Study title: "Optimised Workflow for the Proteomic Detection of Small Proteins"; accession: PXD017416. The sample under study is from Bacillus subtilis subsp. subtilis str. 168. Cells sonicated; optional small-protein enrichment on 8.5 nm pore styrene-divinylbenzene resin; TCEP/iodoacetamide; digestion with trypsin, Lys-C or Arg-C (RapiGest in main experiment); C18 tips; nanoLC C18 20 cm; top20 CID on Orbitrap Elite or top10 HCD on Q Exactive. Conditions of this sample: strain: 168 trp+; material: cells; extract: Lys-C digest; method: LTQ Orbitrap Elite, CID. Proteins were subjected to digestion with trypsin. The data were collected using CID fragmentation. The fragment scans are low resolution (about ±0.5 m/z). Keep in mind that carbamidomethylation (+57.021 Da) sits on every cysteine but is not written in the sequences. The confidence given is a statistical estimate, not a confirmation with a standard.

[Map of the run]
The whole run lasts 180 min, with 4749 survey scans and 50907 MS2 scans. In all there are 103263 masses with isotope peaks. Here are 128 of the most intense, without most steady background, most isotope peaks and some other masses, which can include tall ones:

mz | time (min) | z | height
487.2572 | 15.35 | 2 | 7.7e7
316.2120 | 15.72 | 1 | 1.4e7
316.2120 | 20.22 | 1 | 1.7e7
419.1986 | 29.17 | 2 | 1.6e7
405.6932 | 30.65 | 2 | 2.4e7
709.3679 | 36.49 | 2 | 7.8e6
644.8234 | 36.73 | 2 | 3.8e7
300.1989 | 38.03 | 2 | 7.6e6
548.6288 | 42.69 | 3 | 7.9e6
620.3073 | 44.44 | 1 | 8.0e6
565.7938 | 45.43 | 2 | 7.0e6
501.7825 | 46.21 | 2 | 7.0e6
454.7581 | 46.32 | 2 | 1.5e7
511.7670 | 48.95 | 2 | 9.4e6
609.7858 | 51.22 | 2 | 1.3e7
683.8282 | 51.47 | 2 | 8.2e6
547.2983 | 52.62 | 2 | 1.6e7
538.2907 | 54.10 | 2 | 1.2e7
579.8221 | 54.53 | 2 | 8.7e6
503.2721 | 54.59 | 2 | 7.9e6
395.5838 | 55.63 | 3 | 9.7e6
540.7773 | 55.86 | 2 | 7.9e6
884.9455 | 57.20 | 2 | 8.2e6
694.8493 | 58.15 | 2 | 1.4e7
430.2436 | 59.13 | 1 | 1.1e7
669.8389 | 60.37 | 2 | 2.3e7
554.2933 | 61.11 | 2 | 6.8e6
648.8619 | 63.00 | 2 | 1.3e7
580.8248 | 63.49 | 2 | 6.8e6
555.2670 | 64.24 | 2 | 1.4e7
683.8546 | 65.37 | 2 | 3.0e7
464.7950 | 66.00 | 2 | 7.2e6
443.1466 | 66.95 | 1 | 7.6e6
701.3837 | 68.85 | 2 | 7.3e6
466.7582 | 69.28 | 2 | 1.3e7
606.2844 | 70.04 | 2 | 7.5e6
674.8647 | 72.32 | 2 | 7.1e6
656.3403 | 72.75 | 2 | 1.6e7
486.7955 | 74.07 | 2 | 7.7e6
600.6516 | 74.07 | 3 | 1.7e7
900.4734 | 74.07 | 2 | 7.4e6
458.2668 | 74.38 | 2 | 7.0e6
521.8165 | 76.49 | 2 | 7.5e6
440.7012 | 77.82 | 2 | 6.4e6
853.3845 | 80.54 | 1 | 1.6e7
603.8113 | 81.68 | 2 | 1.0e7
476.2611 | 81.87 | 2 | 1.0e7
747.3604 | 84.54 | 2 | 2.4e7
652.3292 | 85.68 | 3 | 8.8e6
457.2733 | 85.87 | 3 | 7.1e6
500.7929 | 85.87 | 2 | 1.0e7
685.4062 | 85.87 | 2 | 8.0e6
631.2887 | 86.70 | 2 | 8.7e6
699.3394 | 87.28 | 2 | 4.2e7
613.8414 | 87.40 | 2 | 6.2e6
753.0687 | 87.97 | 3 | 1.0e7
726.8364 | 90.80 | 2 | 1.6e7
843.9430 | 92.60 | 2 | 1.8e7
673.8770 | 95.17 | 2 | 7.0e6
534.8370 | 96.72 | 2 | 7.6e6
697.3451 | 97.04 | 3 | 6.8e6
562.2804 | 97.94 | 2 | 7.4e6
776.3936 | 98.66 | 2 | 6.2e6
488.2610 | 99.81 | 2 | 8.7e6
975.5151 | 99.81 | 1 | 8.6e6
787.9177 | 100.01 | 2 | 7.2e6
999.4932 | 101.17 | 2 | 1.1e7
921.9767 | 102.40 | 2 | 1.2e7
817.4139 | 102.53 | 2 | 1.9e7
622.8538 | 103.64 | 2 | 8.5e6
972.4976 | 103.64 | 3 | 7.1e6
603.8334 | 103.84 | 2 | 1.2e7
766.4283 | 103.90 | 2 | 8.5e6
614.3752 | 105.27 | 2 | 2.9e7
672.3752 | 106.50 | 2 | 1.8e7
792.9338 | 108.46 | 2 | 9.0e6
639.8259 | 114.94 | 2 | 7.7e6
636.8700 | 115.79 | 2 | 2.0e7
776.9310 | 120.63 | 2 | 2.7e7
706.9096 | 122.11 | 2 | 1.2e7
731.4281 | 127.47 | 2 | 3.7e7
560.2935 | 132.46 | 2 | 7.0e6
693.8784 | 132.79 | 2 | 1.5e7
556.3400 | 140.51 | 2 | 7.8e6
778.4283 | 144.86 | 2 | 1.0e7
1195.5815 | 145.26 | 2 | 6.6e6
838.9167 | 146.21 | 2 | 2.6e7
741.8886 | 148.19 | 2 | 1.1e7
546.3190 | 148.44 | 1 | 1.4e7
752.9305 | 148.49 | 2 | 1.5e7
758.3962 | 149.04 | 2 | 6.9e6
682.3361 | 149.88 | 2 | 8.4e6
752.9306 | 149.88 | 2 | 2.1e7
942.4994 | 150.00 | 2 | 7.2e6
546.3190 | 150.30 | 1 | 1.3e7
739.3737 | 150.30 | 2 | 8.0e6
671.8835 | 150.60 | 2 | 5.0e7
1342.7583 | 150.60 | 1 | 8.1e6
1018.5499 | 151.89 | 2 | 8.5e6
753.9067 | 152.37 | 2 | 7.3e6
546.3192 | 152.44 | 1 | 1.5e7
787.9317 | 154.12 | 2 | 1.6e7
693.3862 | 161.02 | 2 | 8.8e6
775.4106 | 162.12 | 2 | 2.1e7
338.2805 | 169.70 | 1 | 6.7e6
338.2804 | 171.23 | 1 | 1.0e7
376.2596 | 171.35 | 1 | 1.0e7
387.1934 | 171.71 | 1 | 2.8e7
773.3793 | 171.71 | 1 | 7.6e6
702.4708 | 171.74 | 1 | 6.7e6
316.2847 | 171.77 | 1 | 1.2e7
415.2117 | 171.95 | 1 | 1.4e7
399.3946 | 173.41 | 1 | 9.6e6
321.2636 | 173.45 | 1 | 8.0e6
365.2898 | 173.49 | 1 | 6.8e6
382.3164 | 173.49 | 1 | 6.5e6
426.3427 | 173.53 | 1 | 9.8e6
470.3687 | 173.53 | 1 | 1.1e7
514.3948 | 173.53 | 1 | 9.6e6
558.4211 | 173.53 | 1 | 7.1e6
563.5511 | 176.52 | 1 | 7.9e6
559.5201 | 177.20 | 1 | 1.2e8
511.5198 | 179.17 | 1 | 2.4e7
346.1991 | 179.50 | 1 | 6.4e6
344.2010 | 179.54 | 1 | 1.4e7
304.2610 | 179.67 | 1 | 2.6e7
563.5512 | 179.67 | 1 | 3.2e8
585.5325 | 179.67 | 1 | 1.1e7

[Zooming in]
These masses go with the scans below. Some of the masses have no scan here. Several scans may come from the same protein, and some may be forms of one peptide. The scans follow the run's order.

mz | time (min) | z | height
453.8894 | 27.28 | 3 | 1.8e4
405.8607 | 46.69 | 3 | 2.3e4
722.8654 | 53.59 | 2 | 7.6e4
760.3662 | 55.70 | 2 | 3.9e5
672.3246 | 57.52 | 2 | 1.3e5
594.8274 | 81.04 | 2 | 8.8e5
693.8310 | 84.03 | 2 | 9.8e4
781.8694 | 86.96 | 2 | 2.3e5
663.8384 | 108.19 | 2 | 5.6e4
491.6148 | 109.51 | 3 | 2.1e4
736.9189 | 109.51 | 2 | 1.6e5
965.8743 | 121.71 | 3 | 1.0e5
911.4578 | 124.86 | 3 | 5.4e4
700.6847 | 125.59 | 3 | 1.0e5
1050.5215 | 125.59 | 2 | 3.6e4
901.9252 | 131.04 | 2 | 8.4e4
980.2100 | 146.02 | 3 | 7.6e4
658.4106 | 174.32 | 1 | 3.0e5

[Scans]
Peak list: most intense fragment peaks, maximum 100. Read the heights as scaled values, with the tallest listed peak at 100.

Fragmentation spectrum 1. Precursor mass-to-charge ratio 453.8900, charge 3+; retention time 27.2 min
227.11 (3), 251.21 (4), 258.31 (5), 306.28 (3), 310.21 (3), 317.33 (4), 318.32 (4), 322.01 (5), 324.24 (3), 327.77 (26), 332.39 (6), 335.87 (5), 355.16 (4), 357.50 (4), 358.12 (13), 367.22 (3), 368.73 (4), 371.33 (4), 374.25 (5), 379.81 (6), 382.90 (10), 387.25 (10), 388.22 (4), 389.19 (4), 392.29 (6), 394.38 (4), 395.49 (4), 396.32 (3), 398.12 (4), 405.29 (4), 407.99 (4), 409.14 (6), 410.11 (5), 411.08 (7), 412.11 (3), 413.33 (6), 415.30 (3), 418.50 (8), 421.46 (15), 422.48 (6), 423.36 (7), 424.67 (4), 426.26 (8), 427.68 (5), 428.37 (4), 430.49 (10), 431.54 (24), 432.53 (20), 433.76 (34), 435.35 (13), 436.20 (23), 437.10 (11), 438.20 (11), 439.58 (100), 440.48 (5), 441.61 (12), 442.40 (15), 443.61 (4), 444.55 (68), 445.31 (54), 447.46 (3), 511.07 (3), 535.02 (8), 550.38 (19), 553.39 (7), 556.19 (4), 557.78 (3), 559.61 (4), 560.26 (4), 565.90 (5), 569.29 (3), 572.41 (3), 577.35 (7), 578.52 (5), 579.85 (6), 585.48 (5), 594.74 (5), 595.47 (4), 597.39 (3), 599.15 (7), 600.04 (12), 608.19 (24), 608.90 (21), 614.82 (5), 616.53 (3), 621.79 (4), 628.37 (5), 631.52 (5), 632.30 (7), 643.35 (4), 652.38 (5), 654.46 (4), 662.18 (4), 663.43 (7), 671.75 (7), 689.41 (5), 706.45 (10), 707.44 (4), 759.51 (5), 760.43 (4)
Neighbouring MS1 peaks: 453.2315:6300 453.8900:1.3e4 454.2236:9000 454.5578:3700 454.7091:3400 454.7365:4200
Ranking:
  [+43.0058]-TFREETDYKK [65%]
  other [35%]
Peak annotations:
y5(2+): 327.77
y8(2+): 535.02
y4: 553.39
b4: 577.35
y9(2+): 608.19
b5: 706.45
b5+i: 707.44

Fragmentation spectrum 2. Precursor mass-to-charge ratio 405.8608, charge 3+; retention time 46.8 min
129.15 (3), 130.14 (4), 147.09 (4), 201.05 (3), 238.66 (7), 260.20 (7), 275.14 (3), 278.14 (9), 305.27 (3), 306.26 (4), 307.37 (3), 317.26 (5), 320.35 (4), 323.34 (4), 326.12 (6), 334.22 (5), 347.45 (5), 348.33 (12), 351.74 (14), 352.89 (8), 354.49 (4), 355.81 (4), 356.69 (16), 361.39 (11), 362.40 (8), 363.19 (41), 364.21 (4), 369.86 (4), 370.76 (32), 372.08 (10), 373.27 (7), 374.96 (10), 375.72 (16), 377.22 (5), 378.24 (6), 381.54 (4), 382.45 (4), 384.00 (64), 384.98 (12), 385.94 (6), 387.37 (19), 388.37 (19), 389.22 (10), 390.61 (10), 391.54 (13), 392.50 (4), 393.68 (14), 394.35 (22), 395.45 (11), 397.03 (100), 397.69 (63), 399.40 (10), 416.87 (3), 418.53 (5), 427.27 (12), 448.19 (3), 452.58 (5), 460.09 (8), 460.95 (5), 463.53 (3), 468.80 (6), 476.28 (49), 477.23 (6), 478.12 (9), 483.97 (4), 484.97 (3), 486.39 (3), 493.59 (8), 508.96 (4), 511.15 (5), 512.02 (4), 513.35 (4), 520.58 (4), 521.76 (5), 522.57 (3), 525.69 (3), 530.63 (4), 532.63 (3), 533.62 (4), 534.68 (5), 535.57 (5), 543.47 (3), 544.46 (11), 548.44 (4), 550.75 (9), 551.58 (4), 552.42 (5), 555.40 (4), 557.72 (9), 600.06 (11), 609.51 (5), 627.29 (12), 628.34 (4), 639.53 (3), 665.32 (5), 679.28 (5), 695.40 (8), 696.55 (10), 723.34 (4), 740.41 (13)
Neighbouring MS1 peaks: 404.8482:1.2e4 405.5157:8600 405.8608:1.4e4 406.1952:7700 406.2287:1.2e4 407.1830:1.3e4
Ranking:
  QHMDDLLSEK [99%]
Peak annotations:
y1: 147.09
y3: 363.19
y3+i: 364.21
b6(2+): 370.76
b3: 397.03
b7(2+): 427.27
y4: 476.28
y4+i: 477.23
y9(2+): 544.46
b5: 627.29
b5+i: 628.34
b6: 740.41

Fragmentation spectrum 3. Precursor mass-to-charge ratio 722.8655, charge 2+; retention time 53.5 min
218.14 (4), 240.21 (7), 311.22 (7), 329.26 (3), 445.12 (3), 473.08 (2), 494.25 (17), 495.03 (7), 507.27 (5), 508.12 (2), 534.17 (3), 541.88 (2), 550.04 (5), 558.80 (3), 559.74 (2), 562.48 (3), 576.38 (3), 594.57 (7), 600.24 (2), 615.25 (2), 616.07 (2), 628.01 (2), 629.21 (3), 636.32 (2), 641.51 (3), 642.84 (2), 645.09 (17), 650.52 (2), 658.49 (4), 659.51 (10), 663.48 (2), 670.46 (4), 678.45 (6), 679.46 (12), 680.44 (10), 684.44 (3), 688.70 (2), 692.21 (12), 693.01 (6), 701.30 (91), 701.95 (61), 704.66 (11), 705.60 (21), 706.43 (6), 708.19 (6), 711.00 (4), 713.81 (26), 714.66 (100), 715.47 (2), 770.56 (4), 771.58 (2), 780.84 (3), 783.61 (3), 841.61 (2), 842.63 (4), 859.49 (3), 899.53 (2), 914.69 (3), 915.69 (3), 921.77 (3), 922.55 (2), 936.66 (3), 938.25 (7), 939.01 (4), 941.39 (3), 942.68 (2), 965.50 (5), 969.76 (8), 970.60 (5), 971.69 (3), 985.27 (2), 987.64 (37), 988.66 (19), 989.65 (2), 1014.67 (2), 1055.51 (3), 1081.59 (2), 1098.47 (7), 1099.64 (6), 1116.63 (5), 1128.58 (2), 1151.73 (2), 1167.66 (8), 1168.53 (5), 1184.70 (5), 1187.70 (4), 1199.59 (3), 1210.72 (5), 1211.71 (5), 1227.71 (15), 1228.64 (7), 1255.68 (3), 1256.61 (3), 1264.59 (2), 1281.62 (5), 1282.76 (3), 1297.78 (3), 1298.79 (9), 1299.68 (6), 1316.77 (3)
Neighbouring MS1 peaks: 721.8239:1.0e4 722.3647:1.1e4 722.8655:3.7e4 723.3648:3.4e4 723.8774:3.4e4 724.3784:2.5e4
Ranking:
  [+43.0058]-LTAEPNRICEAK [90%]
Peak annotations:
y2: 218.14
b2-18: 240.21
b3-18: 311.22
y8(2+): 494.25
y4: 507.27
y4+i: 508.12
y11(2+): 645.09
precursor-18(2+): 713.81
y8: 987.64
y8+i: 988.66
b9-17: 1081.59
y9: 1116.63
y10: 1187.70
b10-17: 1210.72
b10: 1227.71
b10+i: 1228.64
b11-17: 1281.62
b11-17+i: 1282.76
b11: 1298.79
b11+i: 1299.68

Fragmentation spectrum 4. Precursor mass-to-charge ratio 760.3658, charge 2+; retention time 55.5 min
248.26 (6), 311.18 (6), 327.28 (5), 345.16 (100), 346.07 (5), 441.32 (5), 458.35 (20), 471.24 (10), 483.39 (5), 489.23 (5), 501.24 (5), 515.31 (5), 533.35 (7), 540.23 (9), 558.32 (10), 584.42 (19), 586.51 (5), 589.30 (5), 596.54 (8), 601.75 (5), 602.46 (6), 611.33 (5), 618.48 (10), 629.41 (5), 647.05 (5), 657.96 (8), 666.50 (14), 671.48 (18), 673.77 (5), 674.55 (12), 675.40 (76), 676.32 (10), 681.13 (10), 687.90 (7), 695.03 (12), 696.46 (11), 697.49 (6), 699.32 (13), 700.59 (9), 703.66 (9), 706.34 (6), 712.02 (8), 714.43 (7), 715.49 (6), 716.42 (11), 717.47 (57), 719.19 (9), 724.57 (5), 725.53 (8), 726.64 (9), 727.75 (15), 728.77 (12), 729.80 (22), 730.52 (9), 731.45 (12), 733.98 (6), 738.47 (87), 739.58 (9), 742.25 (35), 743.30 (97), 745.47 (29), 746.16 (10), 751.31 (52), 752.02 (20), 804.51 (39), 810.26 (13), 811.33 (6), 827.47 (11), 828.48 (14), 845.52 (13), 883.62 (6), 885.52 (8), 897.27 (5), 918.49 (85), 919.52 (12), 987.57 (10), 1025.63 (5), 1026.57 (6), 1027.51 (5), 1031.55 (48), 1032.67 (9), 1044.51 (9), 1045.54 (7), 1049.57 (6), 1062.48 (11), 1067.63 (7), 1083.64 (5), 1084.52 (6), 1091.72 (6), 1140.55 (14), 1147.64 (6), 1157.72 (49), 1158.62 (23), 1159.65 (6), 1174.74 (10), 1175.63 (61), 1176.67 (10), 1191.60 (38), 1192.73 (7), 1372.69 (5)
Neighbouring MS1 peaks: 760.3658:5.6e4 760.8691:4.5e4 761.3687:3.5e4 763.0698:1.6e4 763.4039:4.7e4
Ranking:
  LGGTCLNEGCIPTK [99%]
Peak annotations:
y2: 248.26
b4-18: 311.18
y3-18: 327.28
y3: 345.16
y4-17: 441.32
y4: 458.35
b5-18: 471.24
b5: 489.23
b6-18: 584.42
b6: 602.46
y5: 618.48
y11(2+): 647.05
y12-18(2+): 666.50
y6: 675.40
y6+i: 676.32
y13-18(2+): 695.03
b7-17: 699.32
b7: 716.42
precursor-18(2+): 751.31
y7: 804.51
b8-18: 827.47
b8-17: 828.48
b8: 845.52
b9-17: 885.52
y8: 918.49
y8+i: 919.52
y9: 1031.55
y9+i: 1032.67
b10-18: 1044.51
b10: 1062.48
a11: 1147.64
b11: 1175.63
b11+i: 1176.67
y10: 1191.60
y10+i: 1192.73

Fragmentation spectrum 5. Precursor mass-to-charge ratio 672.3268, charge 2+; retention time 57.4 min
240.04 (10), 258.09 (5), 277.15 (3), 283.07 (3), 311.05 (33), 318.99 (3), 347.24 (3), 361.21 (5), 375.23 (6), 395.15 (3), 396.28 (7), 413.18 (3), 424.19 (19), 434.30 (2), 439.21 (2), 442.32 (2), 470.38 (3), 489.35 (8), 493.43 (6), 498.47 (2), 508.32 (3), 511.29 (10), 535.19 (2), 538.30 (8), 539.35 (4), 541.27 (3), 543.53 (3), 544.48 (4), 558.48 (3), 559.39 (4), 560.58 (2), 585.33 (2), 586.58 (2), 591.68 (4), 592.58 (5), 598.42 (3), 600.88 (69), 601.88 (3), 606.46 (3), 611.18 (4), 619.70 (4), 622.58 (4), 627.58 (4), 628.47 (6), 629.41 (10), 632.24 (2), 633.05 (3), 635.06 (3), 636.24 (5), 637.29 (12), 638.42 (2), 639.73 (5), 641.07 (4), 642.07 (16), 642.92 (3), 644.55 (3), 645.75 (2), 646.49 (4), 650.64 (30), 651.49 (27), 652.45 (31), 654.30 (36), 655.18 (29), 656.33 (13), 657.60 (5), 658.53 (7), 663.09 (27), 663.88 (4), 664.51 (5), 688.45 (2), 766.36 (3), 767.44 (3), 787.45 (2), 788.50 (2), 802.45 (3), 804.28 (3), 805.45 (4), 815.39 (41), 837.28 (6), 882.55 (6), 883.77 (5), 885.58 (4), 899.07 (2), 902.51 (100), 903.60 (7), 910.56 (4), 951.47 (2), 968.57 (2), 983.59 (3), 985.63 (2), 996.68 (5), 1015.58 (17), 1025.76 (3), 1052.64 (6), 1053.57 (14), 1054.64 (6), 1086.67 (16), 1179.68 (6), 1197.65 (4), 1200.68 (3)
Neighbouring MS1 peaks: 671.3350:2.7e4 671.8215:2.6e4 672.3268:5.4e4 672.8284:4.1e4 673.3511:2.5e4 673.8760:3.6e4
Ranking:
  EQALSYYQDVK [99%]
Peak annotations:
b2-18: 240.04
b2: 258.09
y3: 361.21
b4-18: 424.19
b4: 442.32
y4: 489.35
b5-18: 511.29
y5: 652.45
y6: 815.39
y7: 902.51
y7+i: 903.60
b8: 983.59
y8: 1015.58
y9: 1086.67
b10-18: 1179.68

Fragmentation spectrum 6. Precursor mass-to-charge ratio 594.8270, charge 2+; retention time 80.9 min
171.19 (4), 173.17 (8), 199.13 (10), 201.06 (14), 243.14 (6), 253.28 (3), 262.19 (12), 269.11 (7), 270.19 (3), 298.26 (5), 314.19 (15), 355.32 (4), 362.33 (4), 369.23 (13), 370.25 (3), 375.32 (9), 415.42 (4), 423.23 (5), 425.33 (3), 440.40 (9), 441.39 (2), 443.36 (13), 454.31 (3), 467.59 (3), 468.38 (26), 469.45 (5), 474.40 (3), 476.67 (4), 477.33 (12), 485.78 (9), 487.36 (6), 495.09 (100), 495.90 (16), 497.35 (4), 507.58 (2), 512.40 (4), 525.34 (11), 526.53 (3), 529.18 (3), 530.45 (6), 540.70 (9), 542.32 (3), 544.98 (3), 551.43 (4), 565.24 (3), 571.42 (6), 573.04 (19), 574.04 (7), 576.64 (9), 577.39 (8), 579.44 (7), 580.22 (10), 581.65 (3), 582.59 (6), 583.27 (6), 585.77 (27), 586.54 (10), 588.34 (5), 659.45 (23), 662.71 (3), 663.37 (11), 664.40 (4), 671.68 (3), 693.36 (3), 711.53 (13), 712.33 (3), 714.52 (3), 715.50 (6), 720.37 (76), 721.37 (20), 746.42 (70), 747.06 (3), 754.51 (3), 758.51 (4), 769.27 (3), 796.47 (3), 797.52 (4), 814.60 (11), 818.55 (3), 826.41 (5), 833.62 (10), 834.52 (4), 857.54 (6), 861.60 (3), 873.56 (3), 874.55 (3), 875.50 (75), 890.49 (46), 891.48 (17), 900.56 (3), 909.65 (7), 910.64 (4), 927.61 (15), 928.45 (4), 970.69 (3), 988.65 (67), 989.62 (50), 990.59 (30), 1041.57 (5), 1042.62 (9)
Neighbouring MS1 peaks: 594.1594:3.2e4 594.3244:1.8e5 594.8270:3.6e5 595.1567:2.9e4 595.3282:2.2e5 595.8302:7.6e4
Ranking:
  SLLESANVLDK [99%]
Peak annotations:
a2: 173.17
b2: 201.06
y2: 262.19
b3: 314.19
y3: 375.32
b4-18: 425.33
b4: 443.36
y4: 474.40
y9(2+): 495.09
b5-18: 512.40
b5: 530.45
y5-17: 571.42
b6-18: 583.27
precursor-18(2+): 585.77
y5: 588.34
y6: 659.45
b7: 715.50
y7: 746.42
b8-18: 796.47
b8-17: 797.52
b8: 814.60
y8-18: 857.54
y8: 875.50
b9-18: 909.65
b9: 927.61
b9+i: 928.45
y9: 988.65
y9+i: 989.62
b10: 1042.62

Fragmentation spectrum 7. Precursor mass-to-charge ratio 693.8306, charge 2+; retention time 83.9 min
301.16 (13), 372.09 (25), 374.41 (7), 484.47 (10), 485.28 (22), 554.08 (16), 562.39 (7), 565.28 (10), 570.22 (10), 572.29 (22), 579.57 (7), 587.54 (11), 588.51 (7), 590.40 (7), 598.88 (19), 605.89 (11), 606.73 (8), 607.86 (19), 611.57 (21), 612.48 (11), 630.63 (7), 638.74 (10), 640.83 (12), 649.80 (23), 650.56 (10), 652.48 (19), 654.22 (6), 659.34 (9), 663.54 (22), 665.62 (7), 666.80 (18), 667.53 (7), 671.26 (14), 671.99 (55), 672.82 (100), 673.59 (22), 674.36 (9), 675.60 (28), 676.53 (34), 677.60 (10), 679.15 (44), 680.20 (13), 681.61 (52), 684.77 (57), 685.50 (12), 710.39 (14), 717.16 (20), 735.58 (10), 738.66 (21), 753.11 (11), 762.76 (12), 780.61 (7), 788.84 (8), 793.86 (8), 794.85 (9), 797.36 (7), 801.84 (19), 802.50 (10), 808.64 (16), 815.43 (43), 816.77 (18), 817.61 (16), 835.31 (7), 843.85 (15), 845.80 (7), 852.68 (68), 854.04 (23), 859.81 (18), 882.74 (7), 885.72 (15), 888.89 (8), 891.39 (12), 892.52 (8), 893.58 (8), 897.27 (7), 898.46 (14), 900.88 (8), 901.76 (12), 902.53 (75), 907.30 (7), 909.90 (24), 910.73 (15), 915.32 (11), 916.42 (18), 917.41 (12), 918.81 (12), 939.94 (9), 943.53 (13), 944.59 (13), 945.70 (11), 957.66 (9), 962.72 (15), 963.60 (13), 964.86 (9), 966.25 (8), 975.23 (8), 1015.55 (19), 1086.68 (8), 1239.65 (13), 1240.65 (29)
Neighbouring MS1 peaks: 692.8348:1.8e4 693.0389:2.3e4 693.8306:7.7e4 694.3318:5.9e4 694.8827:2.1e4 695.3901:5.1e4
Compared with scan 5, this peptide measures about 43.01 Da heavier. The peaks in common include scan 5's y5, y6, y7, y8 and y9. Shifted by that mass: that scan's b2 to 301.16, b4 to 485.28.
Ranking:
  [+43.0058]-EQALSYYQDVK [90%]
Peak annotations:
b2: 301.16
b3: 372.09
b4: 485.28
b5: 572.29
y10(2+): 607.86
y5: 652.48
precursor-18(2+): 684.77
y6-18: 797.36
y6: 815.43
b7: 898.46
y7: 902.53
y8: 1015.55
y9: 1086.68
b10: 1240.65

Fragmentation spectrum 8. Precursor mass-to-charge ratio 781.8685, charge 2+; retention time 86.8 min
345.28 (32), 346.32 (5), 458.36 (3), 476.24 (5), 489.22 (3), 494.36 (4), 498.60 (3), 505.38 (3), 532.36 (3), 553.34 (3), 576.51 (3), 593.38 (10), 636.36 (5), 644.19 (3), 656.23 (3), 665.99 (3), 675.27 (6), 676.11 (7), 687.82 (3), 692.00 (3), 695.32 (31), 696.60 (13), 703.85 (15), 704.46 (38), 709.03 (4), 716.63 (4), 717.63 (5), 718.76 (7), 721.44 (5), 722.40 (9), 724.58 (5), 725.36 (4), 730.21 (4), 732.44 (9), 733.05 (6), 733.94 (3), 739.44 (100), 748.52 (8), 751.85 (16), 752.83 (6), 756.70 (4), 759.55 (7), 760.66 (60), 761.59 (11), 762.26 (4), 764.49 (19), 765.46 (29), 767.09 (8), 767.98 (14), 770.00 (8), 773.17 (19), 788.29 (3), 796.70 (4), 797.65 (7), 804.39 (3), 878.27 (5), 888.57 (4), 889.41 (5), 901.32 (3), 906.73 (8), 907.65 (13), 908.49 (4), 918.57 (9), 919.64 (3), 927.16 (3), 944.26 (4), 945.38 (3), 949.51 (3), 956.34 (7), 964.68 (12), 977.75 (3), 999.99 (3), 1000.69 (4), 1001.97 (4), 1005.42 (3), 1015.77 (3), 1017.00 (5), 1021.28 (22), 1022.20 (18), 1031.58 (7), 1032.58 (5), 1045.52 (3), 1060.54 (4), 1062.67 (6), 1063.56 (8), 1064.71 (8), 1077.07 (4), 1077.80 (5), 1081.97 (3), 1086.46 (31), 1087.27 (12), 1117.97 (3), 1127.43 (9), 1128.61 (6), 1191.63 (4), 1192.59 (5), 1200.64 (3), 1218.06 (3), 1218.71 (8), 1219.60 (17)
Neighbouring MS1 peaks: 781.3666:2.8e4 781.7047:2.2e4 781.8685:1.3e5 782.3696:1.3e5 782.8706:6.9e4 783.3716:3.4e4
Ranking:
  [+43.0058]-LGGTCLNEGCIPTK [35%]
  other [65%]
Peak annotations:
y3: 345.28
y4: 458.36
b5: 532.36
y13(2+): 703.85
precursor-18(2+): 773.17
y7: 804.39
y8: 918.57
y8+i: 919.64
y9: 1031.58
y9+i: 1032.58
y10: 1191.63
b11: 1218.71

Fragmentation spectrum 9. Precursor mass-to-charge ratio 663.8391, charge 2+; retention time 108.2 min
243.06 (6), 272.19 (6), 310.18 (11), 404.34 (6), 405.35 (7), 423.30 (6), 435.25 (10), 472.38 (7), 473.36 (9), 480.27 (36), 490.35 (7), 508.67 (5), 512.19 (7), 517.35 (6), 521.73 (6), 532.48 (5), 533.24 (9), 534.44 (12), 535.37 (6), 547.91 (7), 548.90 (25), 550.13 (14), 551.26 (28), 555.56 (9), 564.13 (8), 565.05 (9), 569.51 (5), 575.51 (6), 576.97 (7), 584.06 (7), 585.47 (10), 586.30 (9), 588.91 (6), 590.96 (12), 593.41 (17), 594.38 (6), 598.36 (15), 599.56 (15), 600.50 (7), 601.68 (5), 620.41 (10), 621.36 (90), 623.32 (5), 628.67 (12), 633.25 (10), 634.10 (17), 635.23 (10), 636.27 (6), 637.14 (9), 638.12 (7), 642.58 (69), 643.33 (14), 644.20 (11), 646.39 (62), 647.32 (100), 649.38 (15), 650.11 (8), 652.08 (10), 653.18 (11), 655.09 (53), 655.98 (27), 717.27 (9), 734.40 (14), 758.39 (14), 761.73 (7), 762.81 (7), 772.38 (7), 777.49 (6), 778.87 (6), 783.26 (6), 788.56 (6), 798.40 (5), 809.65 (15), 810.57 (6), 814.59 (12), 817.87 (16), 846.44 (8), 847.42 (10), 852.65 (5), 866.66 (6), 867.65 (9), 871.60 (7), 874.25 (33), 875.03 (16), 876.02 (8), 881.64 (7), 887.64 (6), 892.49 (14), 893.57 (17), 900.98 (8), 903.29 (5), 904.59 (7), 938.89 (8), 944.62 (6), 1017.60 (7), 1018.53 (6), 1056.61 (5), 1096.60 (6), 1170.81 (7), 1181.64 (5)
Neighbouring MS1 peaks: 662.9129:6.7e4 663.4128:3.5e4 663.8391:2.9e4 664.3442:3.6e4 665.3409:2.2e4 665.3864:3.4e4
Ranking:
  [+43.0058]-NNYDIAIGLYK [85%]
  other [15%]
Peak annotations:
b2: 272.19
y2: 310.18
y3: 423.30
b3: 435.25
y4: 480.27
b4-17: 533.24
b4: 550.13
y10(2+): 585.47
y5: 593.41
y5+i: 594.38
precursor-18(2+): 655.09
b6-17: 717.27
b6: 734.40
y7: 777.49
b7: 847.42
y8: 892.49
b9: 1017.60

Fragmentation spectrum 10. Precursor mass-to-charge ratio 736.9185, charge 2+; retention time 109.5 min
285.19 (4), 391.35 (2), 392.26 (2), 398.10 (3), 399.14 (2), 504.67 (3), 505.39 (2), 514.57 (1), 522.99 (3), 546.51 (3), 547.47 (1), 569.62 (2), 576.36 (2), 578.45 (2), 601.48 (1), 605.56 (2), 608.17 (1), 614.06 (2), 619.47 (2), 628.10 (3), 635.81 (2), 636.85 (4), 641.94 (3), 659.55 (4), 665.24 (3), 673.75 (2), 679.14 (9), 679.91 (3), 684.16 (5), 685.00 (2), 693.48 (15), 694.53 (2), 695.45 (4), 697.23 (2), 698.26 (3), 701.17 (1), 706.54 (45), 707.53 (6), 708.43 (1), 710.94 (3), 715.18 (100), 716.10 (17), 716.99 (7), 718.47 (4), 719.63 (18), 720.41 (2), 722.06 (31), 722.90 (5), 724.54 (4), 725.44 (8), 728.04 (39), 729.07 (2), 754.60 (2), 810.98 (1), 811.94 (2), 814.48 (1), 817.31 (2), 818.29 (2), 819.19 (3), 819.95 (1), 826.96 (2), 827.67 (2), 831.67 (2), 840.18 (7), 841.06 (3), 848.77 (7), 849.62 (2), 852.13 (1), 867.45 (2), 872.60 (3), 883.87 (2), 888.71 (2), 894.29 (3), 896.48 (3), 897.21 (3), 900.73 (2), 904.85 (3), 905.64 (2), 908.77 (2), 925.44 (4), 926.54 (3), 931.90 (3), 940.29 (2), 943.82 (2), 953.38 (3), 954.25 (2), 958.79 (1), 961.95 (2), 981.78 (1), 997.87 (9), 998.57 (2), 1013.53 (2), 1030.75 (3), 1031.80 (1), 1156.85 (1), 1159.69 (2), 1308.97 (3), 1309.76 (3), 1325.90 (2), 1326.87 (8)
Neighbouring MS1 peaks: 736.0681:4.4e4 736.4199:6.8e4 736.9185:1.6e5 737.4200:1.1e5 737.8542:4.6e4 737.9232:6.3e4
Ranking:
  SLLESANVLDK[+43.0058]IK [45%]
  SLLESANVLDKIK[+43.0058] [25%]
  other [30%]
Localization is not certain.
Peak annotations, assuming the first:
y4: 546.51
y4+i: 547.47
y5: 659.55
y12(2+): 693.48
b7: 715.18
b7+i: 716.10
precursor-18(2+): 728.04
y7: 872.60
y9: 1030.75
y9+i: 1031.80
b12-18: 1308.97
b12-17: 1309.76
b12: 1326.87

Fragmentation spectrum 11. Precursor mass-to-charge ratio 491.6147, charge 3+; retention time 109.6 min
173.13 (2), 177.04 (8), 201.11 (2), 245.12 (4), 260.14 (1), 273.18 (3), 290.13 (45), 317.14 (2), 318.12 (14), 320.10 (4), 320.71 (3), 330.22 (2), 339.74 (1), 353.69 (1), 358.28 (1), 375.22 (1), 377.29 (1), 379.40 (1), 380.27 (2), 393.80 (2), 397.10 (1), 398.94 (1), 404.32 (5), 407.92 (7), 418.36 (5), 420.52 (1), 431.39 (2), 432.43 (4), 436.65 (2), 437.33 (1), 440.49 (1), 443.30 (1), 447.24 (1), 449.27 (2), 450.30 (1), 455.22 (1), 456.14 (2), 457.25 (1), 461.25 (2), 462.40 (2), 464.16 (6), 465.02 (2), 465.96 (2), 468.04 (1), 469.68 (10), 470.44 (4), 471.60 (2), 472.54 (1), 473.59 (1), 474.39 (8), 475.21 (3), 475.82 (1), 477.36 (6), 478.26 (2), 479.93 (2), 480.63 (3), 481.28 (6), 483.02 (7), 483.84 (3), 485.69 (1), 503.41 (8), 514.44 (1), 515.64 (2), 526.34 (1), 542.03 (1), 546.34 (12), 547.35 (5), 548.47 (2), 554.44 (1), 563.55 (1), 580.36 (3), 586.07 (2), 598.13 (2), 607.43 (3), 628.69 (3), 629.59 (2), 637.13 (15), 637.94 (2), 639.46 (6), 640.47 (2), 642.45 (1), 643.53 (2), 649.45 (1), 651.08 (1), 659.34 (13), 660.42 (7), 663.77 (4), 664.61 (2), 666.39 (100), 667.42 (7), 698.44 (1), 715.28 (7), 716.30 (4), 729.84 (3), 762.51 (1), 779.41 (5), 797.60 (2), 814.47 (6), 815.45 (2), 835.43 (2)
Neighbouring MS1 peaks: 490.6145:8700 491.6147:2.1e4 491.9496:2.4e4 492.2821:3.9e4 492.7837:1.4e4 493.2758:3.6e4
Against scan 6, the neutral mass is about 284.18 Da heavier. Shared peaks include scan 6's b7 and b8. Shifted by that mass, divided by the ion's charge: scan 6's y2 to 546.34 (y4 here), y3 to 659.34 (y5 here), y9(2+) to 637.13 (y11(2+) here).
Ranking:
  SLLESANVLDK[+43.0058]IK [85%]
  other [15%]
Peak annotations:
y3: 431.39
y4: 546.34
y4+i: 547.35
y10(2+): 580.36
b11(2+): 607.43
y11(2+): 637.13
y5: 659.34
y5+i: 660.42
b7: 715.28
b7+i: 716.30
b8: 814.47
b8+i: 815.45

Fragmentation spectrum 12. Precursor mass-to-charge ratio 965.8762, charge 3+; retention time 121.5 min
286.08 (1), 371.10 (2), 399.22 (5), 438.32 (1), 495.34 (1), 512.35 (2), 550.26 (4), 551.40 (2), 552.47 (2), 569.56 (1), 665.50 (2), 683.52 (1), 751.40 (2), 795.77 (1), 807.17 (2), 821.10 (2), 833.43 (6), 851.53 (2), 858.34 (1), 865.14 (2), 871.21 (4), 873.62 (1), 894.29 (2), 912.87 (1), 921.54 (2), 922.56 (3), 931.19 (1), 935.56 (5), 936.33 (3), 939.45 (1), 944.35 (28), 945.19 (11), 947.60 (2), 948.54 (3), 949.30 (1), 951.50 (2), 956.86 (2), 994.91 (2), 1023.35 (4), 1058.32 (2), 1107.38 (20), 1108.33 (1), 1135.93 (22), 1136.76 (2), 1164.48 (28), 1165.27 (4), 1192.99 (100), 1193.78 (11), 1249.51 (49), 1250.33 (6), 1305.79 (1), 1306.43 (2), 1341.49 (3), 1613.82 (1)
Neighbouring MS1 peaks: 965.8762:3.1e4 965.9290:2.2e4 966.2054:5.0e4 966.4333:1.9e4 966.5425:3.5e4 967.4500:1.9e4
Ranking:
  TLAIIGGGPAGYAAAVSAAQQGRNVLLIDK [90%]
Peak annotations:
b4: 399.22
b5: 512.35
b10: 851.53
y19(2+): 994.91
y20(2+): 1023.35
y22(2+): 1107.38
y23(2+): 1135.93
y24(2+): 1164.48
y25(2+): 1192.99
y26(2+): 1249.51
y28(2+): 1341.49

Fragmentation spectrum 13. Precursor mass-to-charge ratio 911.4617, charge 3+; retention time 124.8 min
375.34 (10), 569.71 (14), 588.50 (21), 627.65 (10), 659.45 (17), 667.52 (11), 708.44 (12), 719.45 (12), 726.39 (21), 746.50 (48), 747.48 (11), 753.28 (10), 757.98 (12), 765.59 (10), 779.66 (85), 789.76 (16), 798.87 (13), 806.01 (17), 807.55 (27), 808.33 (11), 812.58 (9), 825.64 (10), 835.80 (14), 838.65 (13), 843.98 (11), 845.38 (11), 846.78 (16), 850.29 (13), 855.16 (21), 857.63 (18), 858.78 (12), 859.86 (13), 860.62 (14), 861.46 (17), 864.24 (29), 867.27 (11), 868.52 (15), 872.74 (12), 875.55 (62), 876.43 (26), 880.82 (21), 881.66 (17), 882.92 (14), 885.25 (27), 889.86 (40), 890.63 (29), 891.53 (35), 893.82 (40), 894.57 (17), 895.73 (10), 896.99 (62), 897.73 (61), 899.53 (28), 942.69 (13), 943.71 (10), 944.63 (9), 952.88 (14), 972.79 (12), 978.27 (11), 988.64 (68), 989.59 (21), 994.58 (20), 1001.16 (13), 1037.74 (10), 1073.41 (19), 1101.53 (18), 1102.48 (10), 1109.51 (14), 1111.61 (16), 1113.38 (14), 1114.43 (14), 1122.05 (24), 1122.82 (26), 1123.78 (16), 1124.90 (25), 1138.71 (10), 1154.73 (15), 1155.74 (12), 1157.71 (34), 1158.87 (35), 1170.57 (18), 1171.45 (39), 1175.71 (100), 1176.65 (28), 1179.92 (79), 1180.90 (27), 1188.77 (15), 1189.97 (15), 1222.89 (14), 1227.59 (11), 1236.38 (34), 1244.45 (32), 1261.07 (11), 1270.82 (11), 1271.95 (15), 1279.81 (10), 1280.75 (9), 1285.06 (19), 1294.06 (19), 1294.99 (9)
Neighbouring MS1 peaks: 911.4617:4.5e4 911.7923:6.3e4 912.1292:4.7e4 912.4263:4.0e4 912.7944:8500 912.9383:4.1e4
Against scan 6, the neutral mass is about 1543.72 Da heavier. Recurring here: that scan's y3, y5, y6, y7, y8 and y9.
Ranking:
  LGGTCLNEGCIPTK[+43.0058]SLLESANVLDK [90%]
Peak annotations:
y3: 375.34
y5: 588.50
y6: 659.45
y7: 746.50
y7+i: 747.48
y14(2+): 779.66
b8: 845.38
y8: 875.55
y8+i: 876.43
y9: 988.64
y9+i: 989.59
b19(2+): 1037.74
b20(2+): 1073.41
y10: 1101.53
y10+i: 1102.48
y20(2+): 1122.82
b11: 1175.71
b11+i: 1176.65
b22(2+): 1179.92
y11: 1188.77
b23(2+): 1236.38
b24(2+): 1294.06

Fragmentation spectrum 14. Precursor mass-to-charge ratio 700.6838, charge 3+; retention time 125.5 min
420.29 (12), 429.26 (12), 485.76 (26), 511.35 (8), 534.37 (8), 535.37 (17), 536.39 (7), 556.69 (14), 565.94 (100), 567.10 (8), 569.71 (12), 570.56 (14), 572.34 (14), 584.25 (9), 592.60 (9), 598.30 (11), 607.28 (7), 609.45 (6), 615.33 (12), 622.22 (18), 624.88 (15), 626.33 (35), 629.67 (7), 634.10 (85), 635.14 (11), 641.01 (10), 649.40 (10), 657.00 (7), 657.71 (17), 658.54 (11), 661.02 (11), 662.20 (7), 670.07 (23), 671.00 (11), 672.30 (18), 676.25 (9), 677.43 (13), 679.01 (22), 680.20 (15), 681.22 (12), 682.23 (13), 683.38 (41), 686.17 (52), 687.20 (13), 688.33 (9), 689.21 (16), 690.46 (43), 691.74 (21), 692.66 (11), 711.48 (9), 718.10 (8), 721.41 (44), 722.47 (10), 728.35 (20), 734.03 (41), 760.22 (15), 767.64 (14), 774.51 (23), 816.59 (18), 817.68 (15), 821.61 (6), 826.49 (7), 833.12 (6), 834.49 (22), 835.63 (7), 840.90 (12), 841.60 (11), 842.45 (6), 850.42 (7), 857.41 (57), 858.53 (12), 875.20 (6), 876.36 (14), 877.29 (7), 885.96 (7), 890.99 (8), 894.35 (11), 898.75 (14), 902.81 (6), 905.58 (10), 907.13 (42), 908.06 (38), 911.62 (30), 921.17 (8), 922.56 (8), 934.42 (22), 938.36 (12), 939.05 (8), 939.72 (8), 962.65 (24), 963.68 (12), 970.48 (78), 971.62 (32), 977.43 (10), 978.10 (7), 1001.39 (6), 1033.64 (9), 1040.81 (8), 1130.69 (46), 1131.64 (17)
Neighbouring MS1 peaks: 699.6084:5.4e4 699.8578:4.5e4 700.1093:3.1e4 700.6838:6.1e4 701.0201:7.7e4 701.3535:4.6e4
Ranking:
  HADSFGIELPAGAISVDWSK [99%]
Peak annotations:
y3: 420.29
b8(2+): 429.26
b9(2+): 485.76
b10(2+): 534.37
y4: 535.37
y4+i: 536.39
y11(2+): 565.94
b6: 615.33
b13(2+): 634.10
b14(2+): 690.46
y6: 721.41
y6+i: 722.47
b7: 728.35
b15(2+): 734.03
y7: 834.49
y7+i: 835.63
b17(2+): 840.90
b8: 857.41
b8+i: 858.53
y8: 905.58
y9: 962.65
y9+i: 963.68
b9: 970.48
b9+i: 971.62
b19(2+): 977.43
y10: 1033.64
y11: 1130.69
y11+i: 1131.64

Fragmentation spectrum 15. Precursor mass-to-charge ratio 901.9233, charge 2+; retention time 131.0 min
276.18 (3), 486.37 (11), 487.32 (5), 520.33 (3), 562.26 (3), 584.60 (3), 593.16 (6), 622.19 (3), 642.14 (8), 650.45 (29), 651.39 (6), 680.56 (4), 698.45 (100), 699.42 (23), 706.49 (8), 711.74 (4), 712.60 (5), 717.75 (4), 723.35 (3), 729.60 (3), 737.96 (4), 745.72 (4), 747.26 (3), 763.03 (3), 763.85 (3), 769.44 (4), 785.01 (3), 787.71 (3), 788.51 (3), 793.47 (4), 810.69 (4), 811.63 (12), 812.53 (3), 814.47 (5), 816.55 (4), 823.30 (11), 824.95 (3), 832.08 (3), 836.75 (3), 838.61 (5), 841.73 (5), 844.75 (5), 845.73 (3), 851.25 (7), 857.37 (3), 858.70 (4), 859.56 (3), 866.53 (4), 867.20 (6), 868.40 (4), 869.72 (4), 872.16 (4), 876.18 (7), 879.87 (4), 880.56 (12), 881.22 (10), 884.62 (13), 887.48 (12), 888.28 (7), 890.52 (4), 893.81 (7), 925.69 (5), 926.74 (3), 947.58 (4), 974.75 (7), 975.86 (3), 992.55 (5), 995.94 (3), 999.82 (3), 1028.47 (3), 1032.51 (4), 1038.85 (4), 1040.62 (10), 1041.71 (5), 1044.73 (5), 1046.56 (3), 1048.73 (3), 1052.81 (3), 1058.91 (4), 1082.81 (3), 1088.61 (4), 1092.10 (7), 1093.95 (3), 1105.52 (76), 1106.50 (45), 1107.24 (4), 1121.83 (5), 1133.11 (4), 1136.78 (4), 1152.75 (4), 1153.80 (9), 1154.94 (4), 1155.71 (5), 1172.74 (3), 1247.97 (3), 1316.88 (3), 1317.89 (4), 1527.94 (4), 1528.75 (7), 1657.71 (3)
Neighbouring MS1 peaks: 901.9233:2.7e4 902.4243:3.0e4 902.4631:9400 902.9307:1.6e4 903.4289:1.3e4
Ranking:
  [+43.0058]-DAEQYLDNIPDPIEK [90%]
Peak annotations:
y2: 276.18
y4: 486.37
b5: 650.45
b5+i: 651.39
y6: 698.45
y6+i: 699.42
y7-18: 793.47
y7: 811.63
y7+i: 812.53
y14(2+): 823.30
b8: 992.55
y9: 1040.62
y9+i: 1041.71
b9-17: 1088.61
b9: 1105.52
b9+i: 1106.50
y10: 1153.80
y10+i: 1154.94

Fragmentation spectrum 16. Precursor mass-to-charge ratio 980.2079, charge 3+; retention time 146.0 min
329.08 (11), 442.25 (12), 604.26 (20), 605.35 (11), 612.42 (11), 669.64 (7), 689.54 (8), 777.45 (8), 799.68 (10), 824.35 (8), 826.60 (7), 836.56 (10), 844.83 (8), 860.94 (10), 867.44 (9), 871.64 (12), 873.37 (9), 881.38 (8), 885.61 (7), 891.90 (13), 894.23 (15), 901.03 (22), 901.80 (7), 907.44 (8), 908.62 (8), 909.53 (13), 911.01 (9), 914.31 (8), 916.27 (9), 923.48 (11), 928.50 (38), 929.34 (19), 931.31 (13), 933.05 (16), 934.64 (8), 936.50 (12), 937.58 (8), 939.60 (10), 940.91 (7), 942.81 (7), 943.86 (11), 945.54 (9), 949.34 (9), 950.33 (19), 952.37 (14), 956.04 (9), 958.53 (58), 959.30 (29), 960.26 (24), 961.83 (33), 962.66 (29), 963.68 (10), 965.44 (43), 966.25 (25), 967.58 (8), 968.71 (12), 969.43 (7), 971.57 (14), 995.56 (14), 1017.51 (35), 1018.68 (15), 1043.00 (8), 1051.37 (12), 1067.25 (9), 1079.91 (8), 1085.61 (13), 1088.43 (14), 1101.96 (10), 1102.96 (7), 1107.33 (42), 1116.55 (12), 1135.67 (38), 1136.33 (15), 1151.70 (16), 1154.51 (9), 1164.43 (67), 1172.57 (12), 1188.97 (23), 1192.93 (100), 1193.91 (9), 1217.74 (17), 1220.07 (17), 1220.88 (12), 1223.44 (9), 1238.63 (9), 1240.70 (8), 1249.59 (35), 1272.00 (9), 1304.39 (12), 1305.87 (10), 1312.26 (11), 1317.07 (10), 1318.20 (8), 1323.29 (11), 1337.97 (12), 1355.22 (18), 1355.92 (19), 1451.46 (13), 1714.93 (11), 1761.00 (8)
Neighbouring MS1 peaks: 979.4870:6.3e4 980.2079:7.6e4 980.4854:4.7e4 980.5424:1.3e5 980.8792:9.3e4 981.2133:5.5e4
Ranking:
  [+43.0058]-TLAIIGGGPAGYAAAVSAAQQGRNVLLIDK [35%]
  other [65%]
Peak annotations:
b3: 329.08
b4: 442.25
b6: 612.42
b7: 669.64
y22(2+): 1107.33
y23(2+): 1135.67
y24(2+): 1164.43
y25(2+): 1192.93
b14-18: 1238.63
y26(2+): 1249.59
y27(2+): 1305.87

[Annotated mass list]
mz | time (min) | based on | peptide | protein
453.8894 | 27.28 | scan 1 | [+43.0058]-TFREETDYKK (uncertain) | rapG, if the peptide is right
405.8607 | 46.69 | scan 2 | QHMDDLLSEK | rapG
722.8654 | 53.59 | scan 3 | [+43.0058]-LTAEPNRICEAK | rapG
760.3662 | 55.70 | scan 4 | LGGTCLNEGCIPTK | acoL
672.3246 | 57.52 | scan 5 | EQALSYYQDVK | rapG
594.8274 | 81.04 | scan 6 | SLLESANVLDK | acoL
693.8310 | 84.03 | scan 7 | [+43.0058]-EQALSYYQDVK | rapG
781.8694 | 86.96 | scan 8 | [+43.0058]-LGGTCLNEGCIPTK (only a guess) | acoL, if the peptide is right
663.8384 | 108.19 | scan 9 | [+43.0058]-NNYDIAIGLYK | rapG
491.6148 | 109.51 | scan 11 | SLLESANVLDK[+43.0058]IK | acoL
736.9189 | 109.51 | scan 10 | SLLESANVLDK[+43.0058]IK (only a guess) | acoL, if the peptide is right
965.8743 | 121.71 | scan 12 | TLAIIGGGPAGYAAAVSAAQQGRNVLLIDK | acoL
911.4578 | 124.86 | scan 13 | LGGTCLNEGCIPTK[+43.0058]SLLESANVLDK | acoL
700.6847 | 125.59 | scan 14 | HADSFGIELPAGAISVDWSK | acoL
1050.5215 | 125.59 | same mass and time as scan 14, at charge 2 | HADSFGIELPAGAISVDWSK | acoL
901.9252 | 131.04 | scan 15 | [+43.0058]-DAEQYLDNIPDPIEK | rapG
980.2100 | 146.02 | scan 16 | [+43.0058]-TLAIIGGGPAGYAAAVSAAQQGRNVLLIDK (only a guess) | acoL, if the peptide is right
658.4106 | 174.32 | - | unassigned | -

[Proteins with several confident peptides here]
- Scans 2, 3, 5, 7, 9 and 15: 5 peptides of Regulatory protein RapG (rapG, O32294). These scans cover residues 102-127, 265-275, 278-289 and 311-320 of its 365 residues. Scan 1 may belong here too.
- Scans 4, 6, 11, 12, 13 and 14: 6 peptides of Dihydrolipoyl dehydrogenase (acoL, O34324). These scans cover residues 2-31 and 34-80 of its 458 residues. Scans 8, 10 and 16 may belong here too.